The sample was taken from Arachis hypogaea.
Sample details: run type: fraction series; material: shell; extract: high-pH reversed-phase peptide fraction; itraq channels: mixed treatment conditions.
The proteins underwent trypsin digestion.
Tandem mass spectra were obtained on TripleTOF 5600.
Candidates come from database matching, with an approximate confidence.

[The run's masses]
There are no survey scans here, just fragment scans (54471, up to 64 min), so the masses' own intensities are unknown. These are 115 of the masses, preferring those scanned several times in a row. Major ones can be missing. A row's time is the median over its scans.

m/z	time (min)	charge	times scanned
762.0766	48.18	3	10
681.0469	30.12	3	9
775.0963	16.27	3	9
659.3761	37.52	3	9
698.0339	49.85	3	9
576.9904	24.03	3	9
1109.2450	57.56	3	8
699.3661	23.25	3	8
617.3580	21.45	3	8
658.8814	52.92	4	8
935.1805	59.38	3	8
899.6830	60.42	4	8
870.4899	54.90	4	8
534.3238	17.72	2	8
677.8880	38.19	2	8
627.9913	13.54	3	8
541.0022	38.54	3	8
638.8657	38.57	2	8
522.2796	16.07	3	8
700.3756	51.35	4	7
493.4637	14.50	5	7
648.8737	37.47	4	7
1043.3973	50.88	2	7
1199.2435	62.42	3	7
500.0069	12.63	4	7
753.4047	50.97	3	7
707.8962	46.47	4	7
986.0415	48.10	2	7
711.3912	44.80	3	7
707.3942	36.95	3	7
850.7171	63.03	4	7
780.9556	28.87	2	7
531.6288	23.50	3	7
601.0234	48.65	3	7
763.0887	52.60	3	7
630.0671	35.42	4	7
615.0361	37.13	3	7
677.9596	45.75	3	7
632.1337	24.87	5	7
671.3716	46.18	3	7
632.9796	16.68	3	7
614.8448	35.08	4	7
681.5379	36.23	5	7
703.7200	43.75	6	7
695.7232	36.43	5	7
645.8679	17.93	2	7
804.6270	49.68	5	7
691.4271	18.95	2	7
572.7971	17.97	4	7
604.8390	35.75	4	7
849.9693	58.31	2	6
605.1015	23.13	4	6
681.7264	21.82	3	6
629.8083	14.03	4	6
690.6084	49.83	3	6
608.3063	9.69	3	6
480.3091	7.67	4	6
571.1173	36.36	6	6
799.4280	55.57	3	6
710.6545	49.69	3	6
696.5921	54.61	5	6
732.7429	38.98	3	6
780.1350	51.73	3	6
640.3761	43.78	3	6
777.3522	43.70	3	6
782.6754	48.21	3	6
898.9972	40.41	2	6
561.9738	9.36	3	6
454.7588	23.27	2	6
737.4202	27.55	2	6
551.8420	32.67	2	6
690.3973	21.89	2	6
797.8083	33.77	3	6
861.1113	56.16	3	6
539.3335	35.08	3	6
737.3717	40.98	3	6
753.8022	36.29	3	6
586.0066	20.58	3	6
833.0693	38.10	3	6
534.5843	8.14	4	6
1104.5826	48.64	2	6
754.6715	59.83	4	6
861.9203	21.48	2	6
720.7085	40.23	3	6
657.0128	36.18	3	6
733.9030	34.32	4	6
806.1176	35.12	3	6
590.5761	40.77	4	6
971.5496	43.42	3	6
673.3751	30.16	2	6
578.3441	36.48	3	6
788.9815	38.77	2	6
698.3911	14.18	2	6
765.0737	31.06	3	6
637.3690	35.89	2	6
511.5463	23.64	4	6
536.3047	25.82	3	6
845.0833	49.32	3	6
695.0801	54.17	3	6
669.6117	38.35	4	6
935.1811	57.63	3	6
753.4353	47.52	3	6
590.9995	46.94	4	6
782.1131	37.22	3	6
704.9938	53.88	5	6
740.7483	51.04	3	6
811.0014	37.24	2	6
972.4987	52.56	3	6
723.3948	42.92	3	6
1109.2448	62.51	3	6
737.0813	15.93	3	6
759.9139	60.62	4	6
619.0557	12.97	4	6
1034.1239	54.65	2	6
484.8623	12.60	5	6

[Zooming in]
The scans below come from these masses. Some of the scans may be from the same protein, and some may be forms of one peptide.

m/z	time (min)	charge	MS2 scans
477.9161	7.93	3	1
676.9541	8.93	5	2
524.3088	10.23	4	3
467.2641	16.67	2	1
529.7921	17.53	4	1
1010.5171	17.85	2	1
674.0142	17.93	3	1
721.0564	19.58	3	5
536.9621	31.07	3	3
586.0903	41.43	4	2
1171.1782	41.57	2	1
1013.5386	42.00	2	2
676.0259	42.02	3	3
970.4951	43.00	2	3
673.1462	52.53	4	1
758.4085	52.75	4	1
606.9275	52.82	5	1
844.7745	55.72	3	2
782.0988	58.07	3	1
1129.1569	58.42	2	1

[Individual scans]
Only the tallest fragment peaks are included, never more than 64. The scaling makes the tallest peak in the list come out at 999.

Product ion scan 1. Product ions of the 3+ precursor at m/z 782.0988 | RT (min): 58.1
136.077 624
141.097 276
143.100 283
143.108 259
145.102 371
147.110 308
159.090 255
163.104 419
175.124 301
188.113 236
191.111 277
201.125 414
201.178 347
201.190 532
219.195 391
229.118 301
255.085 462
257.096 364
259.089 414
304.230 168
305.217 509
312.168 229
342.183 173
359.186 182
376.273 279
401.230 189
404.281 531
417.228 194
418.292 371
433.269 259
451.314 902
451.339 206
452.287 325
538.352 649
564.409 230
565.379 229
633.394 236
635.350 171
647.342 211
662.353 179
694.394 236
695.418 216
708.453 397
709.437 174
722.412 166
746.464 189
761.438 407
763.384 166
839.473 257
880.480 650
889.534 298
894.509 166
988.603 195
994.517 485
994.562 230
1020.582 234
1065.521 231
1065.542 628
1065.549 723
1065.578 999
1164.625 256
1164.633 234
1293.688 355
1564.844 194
Ranked matches:
* [iTRAQ8plex]-FLEADNAVEVLMGISK[iTRAQ8plex] - fairly high, 90%
Protein: WIT1/2 N-terminal helical bundle domain-containing protein (Ahy_A05g022114, A0A445CZR8)
Fragment ions:
y1: 451.31
b7: 1065.55
b5: 880.48
y2: 538.35
b6: 994.52
y4: 708.45
b9: 1293.69
b1: 452.29
b8: 1164.63
b3: 694.39

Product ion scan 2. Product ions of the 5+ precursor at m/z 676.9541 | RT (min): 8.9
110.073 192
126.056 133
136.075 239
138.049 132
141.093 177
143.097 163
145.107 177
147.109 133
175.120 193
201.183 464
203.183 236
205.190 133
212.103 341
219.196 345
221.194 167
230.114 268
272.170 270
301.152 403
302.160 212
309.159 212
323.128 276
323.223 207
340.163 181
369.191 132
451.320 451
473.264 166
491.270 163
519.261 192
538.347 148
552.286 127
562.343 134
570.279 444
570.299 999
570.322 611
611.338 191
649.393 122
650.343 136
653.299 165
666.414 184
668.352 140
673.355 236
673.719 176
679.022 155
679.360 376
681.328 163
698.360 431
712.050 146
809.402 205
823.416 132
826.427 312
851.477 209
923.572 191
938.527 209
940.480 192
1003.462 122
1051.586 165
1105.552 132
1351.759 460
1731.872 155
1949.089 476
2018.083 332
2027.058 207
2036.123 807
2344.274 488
Ranked matches:
* [iTRAQ8plex]-GEK[iTRAQ8plex]PSNIRDIDDSPPNPNQQPSNPR - fairly high, 90%
Protein: Peroxisomal membrane protein PEX14 (DS421_19g639750, A0A6B9V3T1)
Fragment ions:
y5: 570.30
b13: 2036.12
b16: 2344.27
b12: 1949.09
y6: 698.36
b13+++: 679.36
b13-H2O: 2018.08
y7: 826.43
y2: 272.17
precursor-H2O^5: 673.36
internal-PPN: 309.16
b10-NH3++: 851.48
y7-NH3: 809.40
y1: 175.12
y9++: 519.26
b3: 923.57
internal-PNQ: 340.16
b2-H2O: 473.26
b2: 491.27
y6-NH3: 681.33
y3-NH3: 369.19
y5-H2O: 552.29

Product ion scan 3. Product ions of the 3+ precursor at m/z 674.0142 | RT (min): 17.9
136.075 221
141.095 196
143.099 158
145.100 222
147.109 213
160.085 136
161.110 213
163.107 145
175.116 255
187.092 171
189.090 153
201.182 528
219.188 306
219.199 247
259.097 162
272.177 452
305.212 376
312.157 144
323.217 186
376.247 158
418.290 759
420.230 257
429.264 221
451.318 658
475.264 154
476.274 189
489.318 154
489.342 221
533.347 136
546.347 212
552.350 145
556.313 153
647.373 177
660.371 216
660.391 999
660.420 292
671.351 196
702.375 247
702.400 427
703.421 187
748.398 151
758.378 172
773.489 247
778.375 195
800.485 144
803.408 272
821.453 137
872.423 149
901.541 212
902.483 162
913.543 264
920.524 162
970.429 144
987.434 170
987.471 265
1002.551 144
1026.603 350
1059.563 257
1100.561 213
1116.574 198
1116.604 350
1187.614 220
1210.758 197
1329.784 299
Ranked matches:
* [iTRAQ8plex]-DLNSSVLDNSDNAVPR - fairly high, 90%
Protein: Peroxisomal membrane protein PEX14 (DS421_19g639750, A0A6B9V3T1)
Fragment ions:
y2: 272.18
tag ion: 305.21
b5-H2O: 803.41
y1: 175.12
y6: 671.35
b3: 647.37
y7: 758.38
y9: 987.43
b6-H2O: 902.48
y5: 556.31
y8: 872.42
y9-NH3: 970.43

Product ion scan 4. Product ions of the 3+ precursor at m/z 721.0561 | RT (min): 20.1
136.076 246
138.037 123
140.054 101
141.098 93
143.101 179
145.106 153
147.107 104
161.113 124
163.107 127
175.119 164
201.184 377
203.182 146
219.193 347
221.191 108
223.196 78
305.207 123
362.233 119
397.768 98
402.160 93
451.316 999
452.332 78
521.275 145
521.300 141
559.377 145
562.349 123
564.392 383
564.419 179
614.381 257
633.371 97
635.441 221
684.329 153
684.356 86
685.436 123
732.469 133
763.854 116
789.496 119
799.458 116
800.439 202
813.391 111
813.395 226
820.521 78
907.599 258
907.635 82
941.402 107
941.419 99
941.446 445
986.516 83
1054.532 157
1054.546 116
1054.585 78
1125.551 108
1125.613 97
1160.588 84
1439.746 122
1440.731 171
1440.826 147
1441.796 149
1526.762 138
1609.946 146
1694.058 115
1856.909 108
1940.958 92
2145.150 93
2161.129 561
Ranked matches:
* [iTRAQ8plex]-SEYEQLASENAALK[iTRAQ8plex] - high, 99%
Protein: BZIP domain-containing protein (Ahy_Scaffold1g107387, A0A444WVI3)
Fragment ions:
y1: 451.32
b5: 941.45
y2: 564.39
immonium Y: 136.08
b4: 813.40
y3: 635.44
b6: 1054.53
b7: 1125.55
internal-ASEN: 402.16
b3: 684.36
y5: 820.52

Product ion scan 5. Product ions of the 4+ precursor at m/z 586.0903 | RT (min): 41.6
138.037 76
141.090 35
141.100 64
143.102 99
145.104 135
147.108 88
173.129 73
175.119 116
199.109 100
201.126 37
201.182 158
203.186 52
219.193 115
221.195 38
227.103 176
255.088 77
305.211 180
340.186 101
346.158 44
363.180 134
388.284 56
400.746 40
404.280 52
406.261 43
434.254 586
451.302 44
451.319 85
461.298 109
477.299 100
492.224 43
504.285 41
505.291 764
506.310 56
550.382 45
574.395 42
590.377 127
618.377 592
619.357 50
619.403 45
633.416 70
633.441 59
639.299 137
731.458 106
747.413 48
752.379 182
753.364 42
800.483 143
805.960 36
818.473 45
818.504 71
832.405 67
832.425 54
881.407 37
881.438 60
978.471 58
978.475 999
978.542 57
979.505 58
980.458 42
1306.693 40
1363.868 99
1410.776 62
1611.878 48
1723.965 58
Ranked matches:
* [iTRAQ8plex]-EAIISLK[iTRAQ8plex]PELFEGMR - high, 99%
Protein: Mitochondrial import receptor subunit TOM40-1 (Ahy_B03g062440, A0A444ZU48)
Fragment ions:
b2: 505.29
b3: 618.38
b1: 434.25
y6: 752.38
tag ion: 305.21
internal-PE: 227.10
b5-H2O: 800.48
y5: 639.30
y3: 363.18
a3: 590.38
y1: 175.12
b4: 731.46
internal-PEL: 340.19
internal-PE-CO: 199.11
a2: 477.30
b7: 1363.87
internal-IS-CO: 173.13
b5: 818.50
y9: 1410.78
y8: 978.47
y12: 1723.97
y3-NH3: 346.16
y4: 492.22
a1: 406.26
internal-IS: 201.13
y7: 881.41
y11++: 805.96

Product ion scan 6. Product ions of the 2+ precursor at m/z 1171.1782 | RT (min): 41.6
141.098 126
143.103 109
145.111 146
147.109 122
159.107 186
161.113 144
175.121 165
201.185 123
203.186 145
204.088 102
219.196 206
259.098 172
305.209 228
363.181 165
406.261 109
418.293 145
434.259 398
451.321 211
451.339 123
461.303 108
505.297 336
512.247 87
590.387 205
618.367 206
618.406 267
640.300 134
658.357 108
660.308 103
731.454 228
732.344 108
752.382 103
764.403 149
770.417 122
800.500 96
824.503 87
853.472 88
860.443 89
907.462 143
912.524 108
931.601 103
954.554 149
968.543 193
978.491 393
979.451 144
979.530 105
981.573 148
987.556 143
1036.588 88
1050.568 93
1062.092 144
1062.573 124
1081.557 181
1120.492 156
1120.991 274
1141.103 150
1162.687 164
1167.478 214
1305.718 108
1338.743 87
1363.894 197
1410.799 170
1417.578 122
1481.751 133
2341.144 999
Same neutral mass as scan 5, in a different charge state and at about the same time. The peaks in common include scan 5's b3, b4, b7, y1, y3, y6, y8 and y9.
Ranked matches:
* [iTRAQ8plex]-EAIISLK[iTRAQ8plex]PELFEGMR - high, 99%
Protein: Mitochondrial import receptor subunit TOM40-1 (Ahy_B03g062440, A0A444ZU48)
Fragment ions:
b1: 434.26
y8: 978.49
b2: 505.30
b4: 731.45
b3: 618.37
a3: 590.39
b7: 1363.89
y9: 1410.80
y1: 175.12
y3: 363.18
precursor-NH3++: 1162.69
y14++: 954.55
b12-NH3++: 981.57
a1: 406.26
y6: 752.38
b6: 931.60
b5-H2O: 800.50
y12-H2O++: 853.47

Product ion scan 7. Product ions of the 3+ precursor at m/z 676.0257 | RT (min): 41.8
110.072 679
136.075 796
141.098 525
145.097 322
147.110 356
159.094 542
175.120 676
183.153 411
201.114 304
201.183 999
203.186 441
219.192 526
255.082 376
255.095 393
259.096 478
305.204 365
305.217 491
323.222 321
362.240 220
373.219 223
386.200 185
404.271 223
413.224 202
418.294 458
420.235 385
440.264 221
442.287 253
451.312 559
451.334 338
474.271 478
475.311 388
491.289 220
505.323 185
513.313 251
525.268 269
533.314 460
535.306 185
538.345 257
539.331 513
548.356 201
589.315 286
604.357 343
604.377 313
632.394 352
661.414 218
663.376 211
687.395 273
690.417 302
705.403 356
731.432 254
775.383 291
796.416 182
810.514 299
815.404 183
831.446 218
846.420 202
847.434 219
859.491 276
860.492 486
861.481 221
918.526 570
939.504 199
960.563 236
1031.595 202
Ranked matches:
* [iTRAQ8plex]-GLETFSQLAWDTPTR - high, 99%
Protein: Beta-hexosaminidase (Ahy_B08g091017, A0A444Y171)
Fragment ions:
y1: 175.12
immonium W: 159.09
y4: 474.27
b2: 475.31
b4: 705.40
b3: 604.36
y6: 775.38
b4-H2O: 687.40
y3: 373.22
b1: 362.24
y7: 846.42
b6: 939.50

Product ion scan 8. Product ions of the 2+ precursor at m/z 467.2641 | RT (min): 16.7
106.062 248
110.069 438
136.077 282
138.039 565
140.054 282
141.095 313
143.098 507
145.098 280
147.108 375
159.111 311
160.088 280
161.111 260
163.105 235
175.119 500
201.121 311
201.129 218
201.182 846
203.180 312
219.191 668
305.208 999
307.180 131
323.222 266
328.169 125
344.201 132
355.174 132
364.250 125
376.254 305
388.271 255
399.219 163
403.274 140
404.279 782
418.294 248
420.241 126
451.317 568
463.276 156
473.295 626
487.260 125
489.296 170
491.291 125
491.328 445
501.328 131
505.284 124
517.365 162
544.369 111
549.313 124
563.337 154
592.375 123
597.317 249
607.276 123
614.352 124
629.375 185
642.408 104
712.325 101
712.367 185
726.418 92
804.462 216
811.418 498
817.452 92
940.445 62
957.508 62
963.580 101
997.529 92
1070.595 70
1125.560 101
Ranked matches: not identified

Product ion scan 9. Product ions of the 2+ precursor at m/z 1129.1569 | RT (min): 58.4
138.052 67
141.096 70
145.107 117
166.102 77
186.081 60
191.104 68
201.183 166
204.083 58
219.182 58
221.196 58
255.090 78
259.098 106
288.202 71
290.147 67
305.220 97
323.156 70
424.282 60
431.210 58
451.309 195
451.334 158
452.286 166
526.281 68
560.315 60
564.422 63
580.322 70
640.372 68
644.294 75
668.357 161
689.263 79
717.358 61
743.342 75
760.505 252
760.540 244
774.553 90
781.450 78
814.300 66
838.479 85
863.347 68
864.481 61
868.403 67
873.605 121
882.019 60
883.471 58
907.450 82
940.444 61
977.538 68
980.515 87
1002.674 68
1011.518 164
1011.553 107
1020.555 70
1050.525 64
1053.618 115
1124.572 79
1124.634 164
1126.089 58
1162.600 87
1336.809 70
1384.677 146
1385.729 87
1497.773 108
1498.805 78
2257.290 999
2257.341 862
Ranked matches:
* [iTRAQ8plex]-FSELTEIMEIPVLK[iTRAQ8plex] - high, 99%
Protein: 50S ribosomal protein L31 (Ahy_B06g086148, A0A444YWY3)
Fragment ions:
precursor: 2257.29
y1: 451.31
b1: 452.29
b6: 1011.52
b7: 1124.63
b3: 668.36
b9: 1384.68
y5: 873.61
b10: 1497.77
b4: 781.45
a3: 640.37
b5-H2O: 864.48
a1: 424.28

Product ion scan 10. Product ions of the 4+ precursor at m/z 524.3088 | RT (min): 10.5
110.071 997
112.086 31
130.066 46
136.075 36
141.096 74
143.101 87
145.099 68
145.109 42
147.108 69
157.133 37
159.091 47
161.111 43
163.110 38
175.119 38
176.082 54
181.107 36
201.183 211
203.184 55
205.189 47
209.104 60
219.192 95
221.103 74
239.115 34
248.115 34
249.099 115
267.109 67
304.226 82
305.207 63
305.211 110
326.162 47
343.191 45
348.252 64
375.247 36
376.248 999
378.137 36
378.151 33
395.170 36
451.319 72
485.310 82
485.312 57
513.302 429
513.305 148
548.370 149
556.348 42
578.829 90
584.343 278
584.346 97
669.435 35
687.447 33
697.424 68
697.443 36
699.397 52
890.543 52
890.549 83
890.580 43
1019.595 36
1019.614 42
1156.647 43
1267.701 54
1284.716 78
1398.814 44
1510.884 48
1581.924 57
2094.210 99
Ranked matches:
* [iTRAQ8plex]-AHALIQHEWRPK[iTRAQ8plex] - high, 99%
Protein: Mitochondrial outer membrane protein porin (Ahy_B10g105436, A0A444X7Z4)
Fragment ions:
b1: 376.25
immonium H: 110.07
y2: 548.37
b2: 513.31
internal-HE-H2O: 249.10
tag ion: 305.21
precursor: 2094.21
b3: 584.35
y6++: 578.83
y4: 890.55
y7: 1284.72
y1: 451.32
b4: 697.42
internal-HE: 267.11
a1: 348.25
internal-HA: 209.10
y10: 1581.92
a2: 485.31
y7-NH3: 1267.70
y8++: 699.40
y9: 1510.88
immonium W: 159.09
y6: 1156.65
a3: 556.35
internal-HA-CO: 181.11
y5: 1019.60
a4: 669.44
internal-HE-CO: 239.12
y3-NH3: 687.45
immonium R-NH3: 112.09

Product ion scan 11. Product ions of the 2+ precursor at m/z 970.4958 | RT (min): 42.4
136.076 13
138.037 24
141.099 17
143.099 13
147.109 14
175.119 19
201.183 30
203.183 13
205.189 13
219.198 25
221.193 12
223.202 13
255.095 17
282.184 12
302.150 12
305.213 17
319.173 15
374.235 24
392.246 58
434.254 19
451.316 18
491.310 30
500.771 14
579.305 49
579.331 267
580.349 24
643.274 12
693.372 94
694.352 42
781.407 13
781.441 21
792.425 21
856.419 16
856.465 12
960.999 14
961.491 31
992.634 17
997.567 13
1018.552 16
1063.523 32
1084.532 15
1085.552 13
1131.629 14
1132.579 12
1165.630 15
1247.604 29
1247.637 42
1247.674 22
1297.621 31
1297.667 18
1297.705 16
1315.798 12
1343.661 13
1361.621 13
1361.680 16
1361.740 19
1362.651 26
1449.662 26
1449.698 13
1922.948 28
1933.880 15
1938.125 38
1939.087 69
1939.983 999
Ranked matches:
* [iTRAQ8plex]-SVSDYLYNN[Deamidated]FLSGR - high, 99%
Protein: chitinase (Ahy_A09g041694, A0A445BDJ4)
Fragment ions:
y5: 579.33
b4: 693.37
b1: 392.25
y6: 694.35
precursor-H2O++: 961.49
b2: 491.31
y10: 1247.60
y11: 1362.65
y12: 1449.66
y1: 175.12
tag ion: 305.21
b5: 856.42
b9: 1361.68
y9: 1084.53
y3: 319.17
immonium Y: 136.08
b9-H2O: 1343.66
y3-NH3: 302.15
b7: 1132.58

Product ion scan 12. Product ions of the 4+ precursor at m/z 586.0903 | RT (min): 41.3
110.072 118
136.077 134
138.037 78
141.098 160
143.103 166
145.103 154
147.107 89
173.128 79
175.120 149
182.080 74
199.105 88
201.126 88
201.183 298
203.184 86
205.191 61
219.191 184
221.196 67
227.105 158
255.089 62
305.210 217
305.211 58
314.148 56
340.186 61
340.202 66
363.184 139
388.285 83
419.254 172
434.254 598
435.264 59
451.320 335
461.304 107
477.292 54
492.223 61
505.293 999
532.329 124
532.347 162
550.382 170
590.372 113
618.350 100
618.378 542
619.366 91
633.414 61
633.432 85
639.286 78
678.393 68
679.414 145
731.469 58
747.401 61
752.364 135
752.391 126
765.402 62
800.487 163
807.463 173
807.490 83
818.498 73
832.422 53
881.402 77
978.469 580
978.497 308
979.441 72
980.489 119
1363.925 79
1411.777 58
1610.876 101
The same precursor as scan 5 and at about the same time. The peaks in common include scan 5's b5, y1, y3, y4, y5, y6, y7 and y8.
Ranked matches:
* [iTRAQ8plex]-EAIISLK[iTRAQ8plex]PELFEGMR - high, 99%
Protein: Mitochondrial import receptor subunit TOM40-1 (Ahy_B03g062440, A0A444ZU48)
Fragment ions:
b2: 505.29
b1: 434.25
y8: 978.47
b3: 618.38
b5-H2O: 800.49
internal-PE: 227.11
y1: 175.12
y3: 363.18
y6: 752.36
a3: 590.37
y11: 1610.88
internal-PE-CO: 199.11
y5: 639.29
y7: 881.40
b5: 818.50
internal-PEL: 340.19
y4: 492.22
tag ion: 305.21
b4: 731.47
a2: 477.29

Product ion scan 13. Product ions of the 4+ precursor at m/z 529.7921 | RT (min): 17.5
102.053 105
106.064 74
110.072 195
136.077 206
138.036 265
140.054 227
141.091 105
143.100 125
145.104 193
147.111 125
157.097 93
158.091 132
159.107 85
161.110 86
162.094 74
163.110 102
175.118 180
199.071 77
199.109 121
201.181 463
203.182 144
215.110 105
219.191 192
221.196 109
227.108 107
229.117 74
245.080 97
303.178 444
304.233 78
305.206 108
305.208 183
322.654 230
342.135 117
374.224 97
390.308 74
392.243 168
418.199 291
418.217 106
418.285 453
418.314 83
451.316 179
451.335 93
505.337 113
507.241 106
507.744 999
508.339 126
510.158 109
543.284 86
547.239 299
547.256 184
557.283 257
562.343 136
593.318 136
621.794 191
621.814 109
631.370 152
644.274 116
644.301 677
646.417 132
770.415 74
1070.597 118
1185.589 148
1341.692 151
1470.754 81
Ranked matches:
* [iTRAQ8plex]-LLDEGVDANYRDK[iTRAQ8plex] - fairly high, 90%
Protein: FYVE-type domain-containing protein (Ahy_B04g068877, A0A444ZAX7)
Fragment ions:
immonium Y: 136.08
y1: 451.32
y9: 1341.69
y7++: 593.32
b3: 646.42
y6: 1070.60
y10: 1470.75
a1: 390.31

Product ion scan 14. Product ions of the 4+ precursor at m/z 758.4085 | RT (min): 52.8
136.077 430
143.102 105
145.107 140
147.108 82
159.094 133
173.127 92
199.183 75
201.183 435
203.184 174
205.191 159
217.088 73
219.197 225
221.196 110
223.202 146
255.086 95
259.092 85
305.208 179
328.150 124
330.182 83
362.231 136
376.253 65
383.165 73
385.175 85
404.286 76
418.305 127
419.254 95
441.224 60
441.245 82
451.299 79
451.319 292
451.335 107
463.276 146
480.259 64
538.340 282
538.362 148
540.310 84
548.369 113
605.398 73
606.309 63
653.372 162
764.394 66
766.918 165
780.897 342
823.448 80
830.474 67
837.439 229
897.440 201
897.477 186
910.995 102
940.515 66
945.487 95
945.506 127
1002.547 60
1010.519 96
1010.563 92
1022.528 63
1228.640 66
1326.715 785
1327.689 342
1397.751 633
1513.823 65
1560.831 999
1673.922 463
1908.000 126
Ranked matches:
* [iTRAQ8plex]-GTPMRPGPIDAYLFSLIDEDSK[iTRAQ8plex] - high, 99%
Protein: glucan endo-1,3-beta-D-glucosidase (Ahy_B06g085489, A0A444YUT7)
Fragment ions:
b12: 1560.83
b10: 1326.72
b11: 1397.75
b13: 1673.92
immonium Y: 136.08
b12++: 780.90
y1: 451.32
y2: 538.34
b13++: 837.44
y5: 897.44
tag ion: 305.21
y3: 653.37
b2: 463.28
b1: 362.23
b15-H2O++: 945.51
b15: 1908.00
b14++: 911.00
y6: 1010.52
y4-H2O: 764.39
b16-NH3++: 1002.55

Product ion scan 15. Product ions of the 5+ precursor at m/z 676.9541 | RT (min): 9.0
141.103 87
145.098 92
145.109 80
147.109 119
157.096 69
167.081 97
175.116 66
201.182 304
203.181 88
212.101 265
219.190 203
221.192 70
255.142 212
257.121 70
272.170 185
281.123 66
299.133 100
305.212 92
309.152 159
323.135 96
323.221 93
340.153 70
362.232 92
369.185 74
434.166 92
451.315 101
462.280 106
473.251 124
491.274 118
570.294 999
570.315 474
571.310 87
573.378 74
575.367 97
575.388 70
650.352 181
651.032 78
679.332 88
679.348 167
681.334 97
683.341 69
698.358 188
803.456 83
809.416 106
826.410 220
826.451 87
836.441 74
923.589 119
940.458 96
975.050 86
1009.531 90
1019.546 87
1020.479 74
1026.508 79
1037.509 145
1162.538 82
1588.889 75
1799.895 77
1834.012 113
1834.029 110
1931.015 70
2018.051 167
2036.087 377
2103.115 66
The same precursor as scan 2 and at about the same time. Recurring here: that scan's b2, b3, b13, y1, y2, y5, y6 and y7.
Ranked matches:
* [iTRAQ8plex]-GEK[iTRAQ8plex]PSNIRDIDDSPPNPNQQPSNPR - high, 99%
Protein: Peroxisomal membrane protein PEX14 (DS421_19g639750, A0A6B9V3T1)
Fragment ions:
y5: 570.29
b13: 2036.09
internal-PN: 212.10
y7: 826.41
y2-NH3: 255.14
y6: 698.36
y2: 272.17
b12+++: 650.35
b13-H2O: 2018.05
internal-PPN: 309.15
y9: 1037.51
y4: 473.25
b3: 923.59
b2: 491.27
b11: 1834.03
internal-PSN: 299.13
y6-NH3: 681.33
y8: 940.46
b1: 362.23
tag ion: 305.21
b13-H2O++: 1009.53
b12++: 975.05
b9++: 803.46
b9-NH3: 1588.89
y3-NH3: 369.19
y9-NH3: 1020.48
b12-H2O: 1931.02
internal-PSNIRD: 683.34
y1: 175.12
internal-PSN-H2O: 281.12

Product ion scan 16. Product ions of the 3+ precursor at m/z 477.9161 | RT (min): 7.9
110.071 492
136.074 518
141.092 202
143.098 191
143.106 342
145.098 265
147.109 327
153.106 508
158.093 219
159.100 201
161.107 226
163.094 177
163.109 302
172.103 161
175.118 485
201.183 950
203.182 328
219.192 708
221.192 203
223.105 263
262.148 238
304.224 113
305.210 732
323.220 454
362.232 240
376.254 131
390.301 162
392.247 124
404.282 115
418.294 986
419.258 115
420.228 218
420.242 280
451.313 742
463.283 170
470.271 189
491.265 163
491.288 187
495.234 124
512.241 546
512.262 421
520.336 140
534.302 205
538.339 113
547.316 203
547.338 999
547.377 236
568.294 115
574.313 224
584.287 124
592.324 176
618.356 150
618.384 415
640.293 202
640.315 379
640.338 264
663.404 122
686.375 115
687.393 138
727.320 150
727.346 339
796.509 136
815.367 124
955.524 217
Ranked matches:
* [iTRAQ8plex]-LEASSGASYSR - high, 99%
Protein: Peroxisomal membrane protein PEX14 (DS421_19g639750, A0A6B9V3T1)
Fragment ions:
b2: 547.34
b1: 418.29
tag ion: 305.21
y4: 512.24
immonium Y: 136.07
y1: 175.12
b3: 618.38
y6: 640.32
y7: 727.35
y2: 262.15
y1-NH3: 158.09
a1: 390.30
b4-H2O: 687.39

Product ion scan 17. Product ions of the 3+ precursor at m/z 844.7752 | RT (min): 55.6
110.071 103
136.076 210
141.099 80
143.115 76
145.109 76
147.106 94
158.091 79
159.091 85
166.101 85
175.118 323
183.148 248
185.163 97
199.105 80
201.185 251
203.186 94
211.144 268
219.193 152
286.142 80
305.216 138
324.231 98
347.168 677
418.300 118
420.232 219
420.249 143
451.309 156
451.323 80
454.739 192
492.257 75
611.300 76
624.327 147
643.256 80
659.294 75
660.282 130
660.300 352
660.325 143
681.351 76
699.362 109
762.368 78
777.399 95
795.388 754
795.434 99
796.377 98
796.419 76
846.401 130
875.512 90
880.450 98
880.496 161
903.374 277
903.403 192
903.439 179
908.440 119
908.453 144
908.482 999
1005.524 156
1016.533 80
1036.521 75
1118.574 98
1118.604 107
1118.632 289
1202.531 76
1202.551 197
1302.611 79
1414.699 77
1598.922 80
Ranked matches:
* [iTRAQ8plex]-N[Deamidated]GFGNLPIIVGEIGWPTDGDR - high, 99%
Protein: glucan endo-1,3-beta-D-glucosidase (Ahy_B06g085489, A0A444YUT7)
Fragment ions:
b6: 908.48
b5: 795.39
y3: 347.17
y6: 660.30
y1: 175.12
internal-LP: 211.14
internal-LP-CO: 183.15
b1: 420.23
y11: 1202.55
y8: 903.40
b7: 1005.52
b3: 624.33
b8: 1118.60
immonium W: 159.09
y6-NH3: 643.26
y1-NH3: 158.09
y13: 1414.70
b4: 681.35

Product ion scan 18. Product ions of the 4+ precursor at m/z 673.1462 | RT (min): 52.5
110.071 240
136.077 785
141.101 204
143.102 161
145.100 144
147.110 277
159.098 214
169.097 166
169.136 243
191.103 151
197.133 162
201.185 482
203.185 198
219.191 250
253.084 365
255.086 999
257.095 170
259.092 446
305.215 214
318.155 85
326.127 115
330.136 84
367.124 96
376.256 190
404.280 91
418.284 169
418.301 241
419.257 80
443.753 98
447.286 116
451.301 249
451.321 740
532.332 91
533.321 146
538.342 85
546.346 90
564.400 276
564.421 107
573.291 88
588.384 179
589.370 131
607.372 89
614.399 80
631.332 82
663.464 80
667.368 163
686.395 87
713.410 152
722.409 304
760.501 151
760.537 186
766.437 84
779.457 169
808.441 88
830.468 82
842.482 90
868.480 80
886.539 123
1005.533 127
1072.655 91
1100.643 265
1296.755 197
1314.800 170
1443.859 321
Ranked matches:
* [iTRAQ8plex]-K[iTRAQ8plex]FSELTEIMEIPVLK[iTRAQ8plex] - fairly high, 90%
Protein: 50S ribosomal protein L31 (Ahy_B06g086148, A0A444YWY3)
Fragment ions:
y1: 451.32
b7++: 722.41
y2: 564.40
b4: 1100.64
b6-H2O: 1296.76
y4: 760.54
b6: 1314.80
b7-H2O++: 713.41
a4: 1072.66
b5++: 607.37
y3: 663.46

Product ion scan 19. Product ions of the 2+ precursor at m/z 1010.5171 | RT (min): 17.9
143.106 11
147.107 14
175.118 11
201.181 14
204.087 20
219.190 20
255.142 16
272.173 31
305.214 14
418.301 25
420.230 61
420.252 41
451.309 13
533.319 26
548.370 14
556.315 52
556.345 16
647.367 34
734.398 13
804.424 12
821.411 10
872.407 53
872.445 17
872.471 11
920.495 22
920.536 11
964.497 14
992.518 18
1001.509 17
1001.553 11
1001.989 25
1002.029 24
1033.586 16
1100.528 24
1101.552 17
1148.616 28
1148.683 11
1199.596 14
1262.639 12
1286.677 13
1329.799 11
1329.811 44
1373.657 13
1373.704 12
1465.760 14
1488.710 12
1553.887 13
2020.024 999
Same neutral mass as scan 3, in a different charge state and at about the same time. Shared peaks include scan 3's b3, y1, y2, y5 and y8.
Ranked matches:
* [iTRAQ8plex]-DLNSSVLDNSDNAVPR - high, 99%
Protein: Peroxisomal membrane protein PEX14 (DS421_19g639750, A0A6B9V3T1)
Fragment ions:
precursor: 2020.02
y8: 872.41
y5: 556.32
b3: 647.37
y2: 272.17
b8: 1148.62
b2: 533.32
precursor-NH3++: 1001.99
y10: 1100.53
b6: 920.50
precursor-H2O++: 1001.51
b7: 1033.59
y2-NH3: 255.14
y11: 1199.60
b4: 734.40
y13: 1373.66
b9: 1262.64
y1: 175.12

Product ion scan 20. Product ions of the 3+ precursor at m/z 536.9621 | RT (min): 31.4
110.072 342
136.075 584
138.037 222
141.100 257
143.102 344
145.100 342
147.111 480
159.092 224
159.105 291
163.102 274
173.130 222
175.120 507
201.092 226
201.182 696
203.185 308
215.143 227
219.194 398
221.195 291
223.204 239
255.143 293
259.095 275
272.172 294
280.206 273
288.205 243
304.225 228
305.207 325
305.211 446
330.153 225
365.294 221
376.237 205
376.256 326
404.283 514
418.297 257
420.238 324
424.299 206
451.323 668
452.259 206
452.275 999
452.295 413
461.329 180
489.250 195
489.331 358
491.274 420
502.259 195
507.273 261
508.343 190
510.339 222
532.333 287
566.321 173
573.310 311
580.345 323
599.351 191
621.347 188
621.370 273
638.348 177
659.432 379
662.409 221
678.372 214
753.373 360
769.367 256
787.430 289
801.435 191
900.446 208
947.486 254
Ranked matches:
* [iTRAQ8plex]-FPLC[Carbamidomethyl]TLAETPR - high, 99%
Protein: NEDD8-activating enzyme E1 catalytic subunit (Ahy_B04g069408, A0A444ZCH9)
Fragment ions:
b1: 452.28
y1: 175.12
tag ion: 305.21
y5: 573.31
y2: 272.17
y2-NH3: 255.14
y7: 787.43
b3: 662.41
y4: 502.26

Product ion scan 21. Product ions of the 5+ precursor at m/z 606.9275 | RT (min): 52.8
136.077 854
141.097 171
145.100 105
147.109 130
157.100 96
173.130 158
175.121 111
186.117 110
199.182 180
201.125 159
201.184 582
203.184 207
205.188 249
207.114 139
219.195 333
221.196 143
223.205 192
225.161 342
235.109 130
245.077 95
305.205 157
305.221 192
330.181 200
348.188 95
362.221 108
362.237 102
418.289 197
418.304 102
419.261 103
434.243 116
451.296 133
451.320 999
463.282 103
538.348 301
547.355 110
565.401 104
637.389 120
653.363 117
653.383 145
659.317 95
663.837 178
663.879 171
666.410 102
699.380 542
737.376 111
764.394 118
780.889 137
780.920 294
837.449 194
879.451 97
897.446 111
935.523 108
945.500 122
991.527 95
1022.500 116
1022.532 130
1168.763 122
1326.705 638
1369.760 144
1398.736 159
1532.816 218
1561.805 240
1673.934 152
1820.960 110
The same neutral mass as scan 14, at another charge and at about the same time. Shared peaks include scan 14's b1, b2, b10, b13++, y1, y2, y3 and y5.
Ranked matches:
* [iTRAQ8plex]-GTPMRPGPIDAYLFSLIDEDSK[iTRAQ8plex] - high, 99%
Protein: glucan endo-1,3-beta-D-glucosidase (Ahy_B06g085489, A0A444YUT7)
Fragment ions:
y1: 451.32
immonium Y: 136.08
b10: 1326.71
b11++: 699.38
y2: 538.35
b12++: 780.92
b13++: 837.45
y3: 653.38
b15-H2O++: 945.50
y4-H2O: 764.39
y5: 897.45
b14: 1820.96
b2: 463.28
b1: 362.24
y5-H2O: 879.45

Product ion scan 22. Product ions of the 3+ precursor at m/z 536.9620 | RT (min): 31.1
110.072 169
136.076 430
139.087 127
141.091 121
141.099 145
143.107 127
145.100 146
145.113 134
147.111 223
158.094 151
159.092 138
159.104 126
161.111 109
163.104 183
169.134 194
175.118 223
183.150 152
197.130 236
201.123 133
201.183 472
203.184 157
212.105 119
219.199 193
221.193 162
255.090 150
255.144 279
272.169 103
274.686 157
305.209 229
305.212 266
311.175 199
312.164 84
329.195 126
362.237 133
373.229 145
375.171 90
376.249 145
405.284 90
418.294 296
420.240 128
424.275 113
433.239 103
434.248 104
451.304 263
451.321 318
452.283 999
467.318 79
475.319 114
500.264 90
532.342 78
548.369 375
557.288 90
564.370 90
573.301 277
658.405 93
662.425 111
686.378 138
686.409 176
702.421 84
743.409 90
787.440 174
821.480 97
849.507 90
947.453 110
Same precursor as scan 20 and at about the same time. Recurring here: scan 20's b1, b3, y1, y2, y5 and y7.
Ranked matches:
* [iTRAQ8plex]-FPLC[Carbamidomethyl]TLAETPR - high, 99%
Protein: NEDD8-activating enzyme E1 catalytic subunit (Ahy_B04g069408, A0A444ZCH9)
Fragment ions:
b1: 452.28
y2-NH3: 255.14
y5: 573.30
tag ion: 305.21
y1: 175.12
y7: 787.44
y1-NH3: 158.09
y6: 686.38
b3: 662.43
y8: 947.45
y2: 272.17
internal-LC[Carbamidomethyl]T: 375.17

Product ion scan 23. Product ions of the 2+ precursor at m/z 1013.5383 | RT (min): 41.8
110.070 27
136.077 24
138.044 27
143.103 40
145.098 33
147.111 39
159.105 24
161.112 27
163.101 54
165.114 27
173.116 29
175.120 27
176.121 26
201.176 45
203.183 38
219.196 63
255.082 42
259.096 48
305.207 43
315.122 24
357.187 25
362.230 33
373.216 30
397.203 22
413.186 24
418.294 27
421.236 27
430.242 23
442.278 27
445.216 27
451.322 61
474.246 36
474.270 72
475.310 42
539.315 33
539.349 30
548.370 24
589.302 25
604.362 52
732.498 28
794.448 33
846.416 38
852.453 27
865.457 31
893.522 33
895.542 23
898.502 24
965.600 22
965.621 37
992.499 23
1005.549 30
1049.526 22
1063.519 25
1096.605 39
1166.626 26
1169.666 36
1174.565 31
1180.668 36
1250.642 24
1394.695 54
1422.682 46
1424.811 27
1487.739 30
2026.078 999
The same neutral mass as scan 7, in a different charge state and at about the same time. The peaks in common include that scan's b2, b3, y1, y3, y4 and y7.
Ranked matches:
* [iTRAQ8plex]-GLETFSQLAWDTPTR - fairly high, 90%
Protein: Beta-hexosaminidase (Ahy_B08g091017, A0A444Y171)
Fragment ions:
y4: 474.27
b3: 604.36
y12: 1422.68
b2: 475.31
y7: 846.42
b8: 1180.67
b1: 362.23
y10: 1174.57
y3: 373.22
y1: 175.12
y5: 589.30

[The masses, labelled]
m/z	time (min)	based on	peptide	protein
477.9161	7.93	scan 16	[iTRAQ8plex]-LEASSGASYSR	Peroxisomal membrane protein PEX14 (A0A6B9V3T1)
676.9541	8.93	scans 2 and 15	[iTRAQ8plex]-GEK[iTRAQ8plex]PSNIRDIDDSPPNPNQQPSNPR	Peroxisomal membrane protein PEX14 (A0A6B9V3T1)
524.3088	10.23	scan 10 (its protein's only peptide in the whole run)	[iTRAQ8plex]-AHALIQHEWRPK[iTRAQ8plex]	Mitochondrial outer membrane protein porin (A0A444X7Z4) (rests on one peptide)
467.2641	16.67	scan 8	unknown	-
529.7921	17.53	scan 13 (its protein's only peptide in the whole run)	[iTRAQ8plex]-LLDEGVDANYRDK[iTRAQ8plex]	FYVE-type domain-containing protein (A0A444ZAX7) (rests on one peptide)
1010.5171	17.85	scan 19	[iTRAQ8plex]-DLNSSVLDNSDNAVPR	Peroxisomal membrane protein PEX14 (A0A6B9V3T1)
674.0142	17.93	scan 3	[iTRAQ8plex]-DLNSSVLDNSDNAVPR	Peroxisomal membrane protein PEX14 (A0A6B9V3T1)
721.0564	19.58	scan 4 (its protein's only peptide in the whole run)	[iTRAQ8plex]-SEYEQLASENAALK[iTRAQ8plex]	BZIP domain-containing protein (A0A444WVI3) (rests on one peptide)
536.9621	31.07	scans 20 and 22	[iTRAQ8plex]-FPLC[Carbamidomethyl]TLAETPR	NEDD8-activating enzyme E1 catalytic subunit (A0A444ZCH9)
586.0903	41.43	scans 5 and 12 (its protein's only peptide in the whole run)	[iTRAQ8plex]-EAIISLK[iTRAQ8plex]PELFEGMR	Mitochondrial import receptor subunit TOM40-1 (A0A444ZU48) (rests on one peptide)
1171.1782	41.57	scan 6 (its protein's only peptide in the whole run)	[iTRAQ8plex]-EAIISLK[iTRAQ8plex]PELFEGMR	Mitochondrial import receptor subunit TOM40-1 (A0A444ZU48) (rests on one peptide)
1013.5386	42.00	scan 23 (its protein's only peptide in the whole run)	[iTRAQ8plex]-GLETFSQLAWDTPTR	Beta-hexosaminidase (A0A444Y171) (rests on one peptide)
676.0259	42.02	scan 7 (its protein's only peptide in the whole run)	[iTRAQ8plex]-GLETFSQLAWDTPTR	Beta-hexosaminidase (A0A444Y171) (rests on one peptide)
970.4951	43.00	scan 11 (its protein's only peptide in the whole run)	[iTRAQ8plex]-SVSDYLYNN[Deamidated]FLSGR	chitinase (A0A445BDJ4) (rests on one peptide)
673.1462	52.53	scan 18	[iTRAQ8plex]-K[iTRAQ8plex]FSELTEIMEIPVLK[iTRAQ8plex]	50S ribosomal protein L31 (A0A444YWY3)
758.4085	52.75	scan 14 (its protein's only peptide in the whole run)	[iTRAQ8plex]-GTPMRPGPIDAYLFSLIDEDSK[iTRAQ8plex]	glucan endo-1,3-beta-D-glucosidase (A0A444YUT7) (rests on one peptide)
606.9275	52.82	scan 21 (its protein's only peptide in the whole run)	[iTRAQ8plex]-GTPMRPGPIDAYLFSLIDEDSK[iTRAQ8plex]	glucan endo-1,3-beta-D-glucosidase (A0A444YUT7) (rests on one peptide)
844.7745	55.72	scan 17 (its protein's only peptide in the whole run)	[iTRAQ8plex]-N[Deamidated]GFGNLPIIVGEIGWPTDGDR	glucan endo-1,3-beta-D-glucosidase (A0A444YUT7) (rests on one peptide)
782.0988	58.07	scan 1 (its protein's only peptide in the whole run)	[iTRAQ8plex]-FLEADNAVEVLMGISK[iTRAQ8plex]	WIT1/2 N-terminal helical bundle domain-containing protein (A0A445CZR8) (rests on one peptide)
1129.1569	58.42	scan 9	[iTRAQ8plex]-FSELTEIMEIPVLK[iTRAQ8plex]	50S ribosomal protein L31 (A0A444YWY3)

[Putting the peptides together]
- Scans 2, 3, 15, 16 and 19: 3 peptides of Peroxisomal membrane protein PEX14 (DS421_19g639750, A0A6B9V3T1). These scans cover residues 250-260, 317-341 and 370-385 of its 494 residues.
- Scans 9 and 18: 2 peptides of 50S ribosomal protein L31 (Ahy_B06g086148, A0A444YWY3). These scans cover residues 98-112 of its 131 residues.
- Scans 14, 17 and 21: 2 peptides of glucan endo-1,3-beta-D-glucosidase (Ahy_B06g085489, A0A444YUT7). These scans cover residues 256-276 and 299-320 of its 479 residues.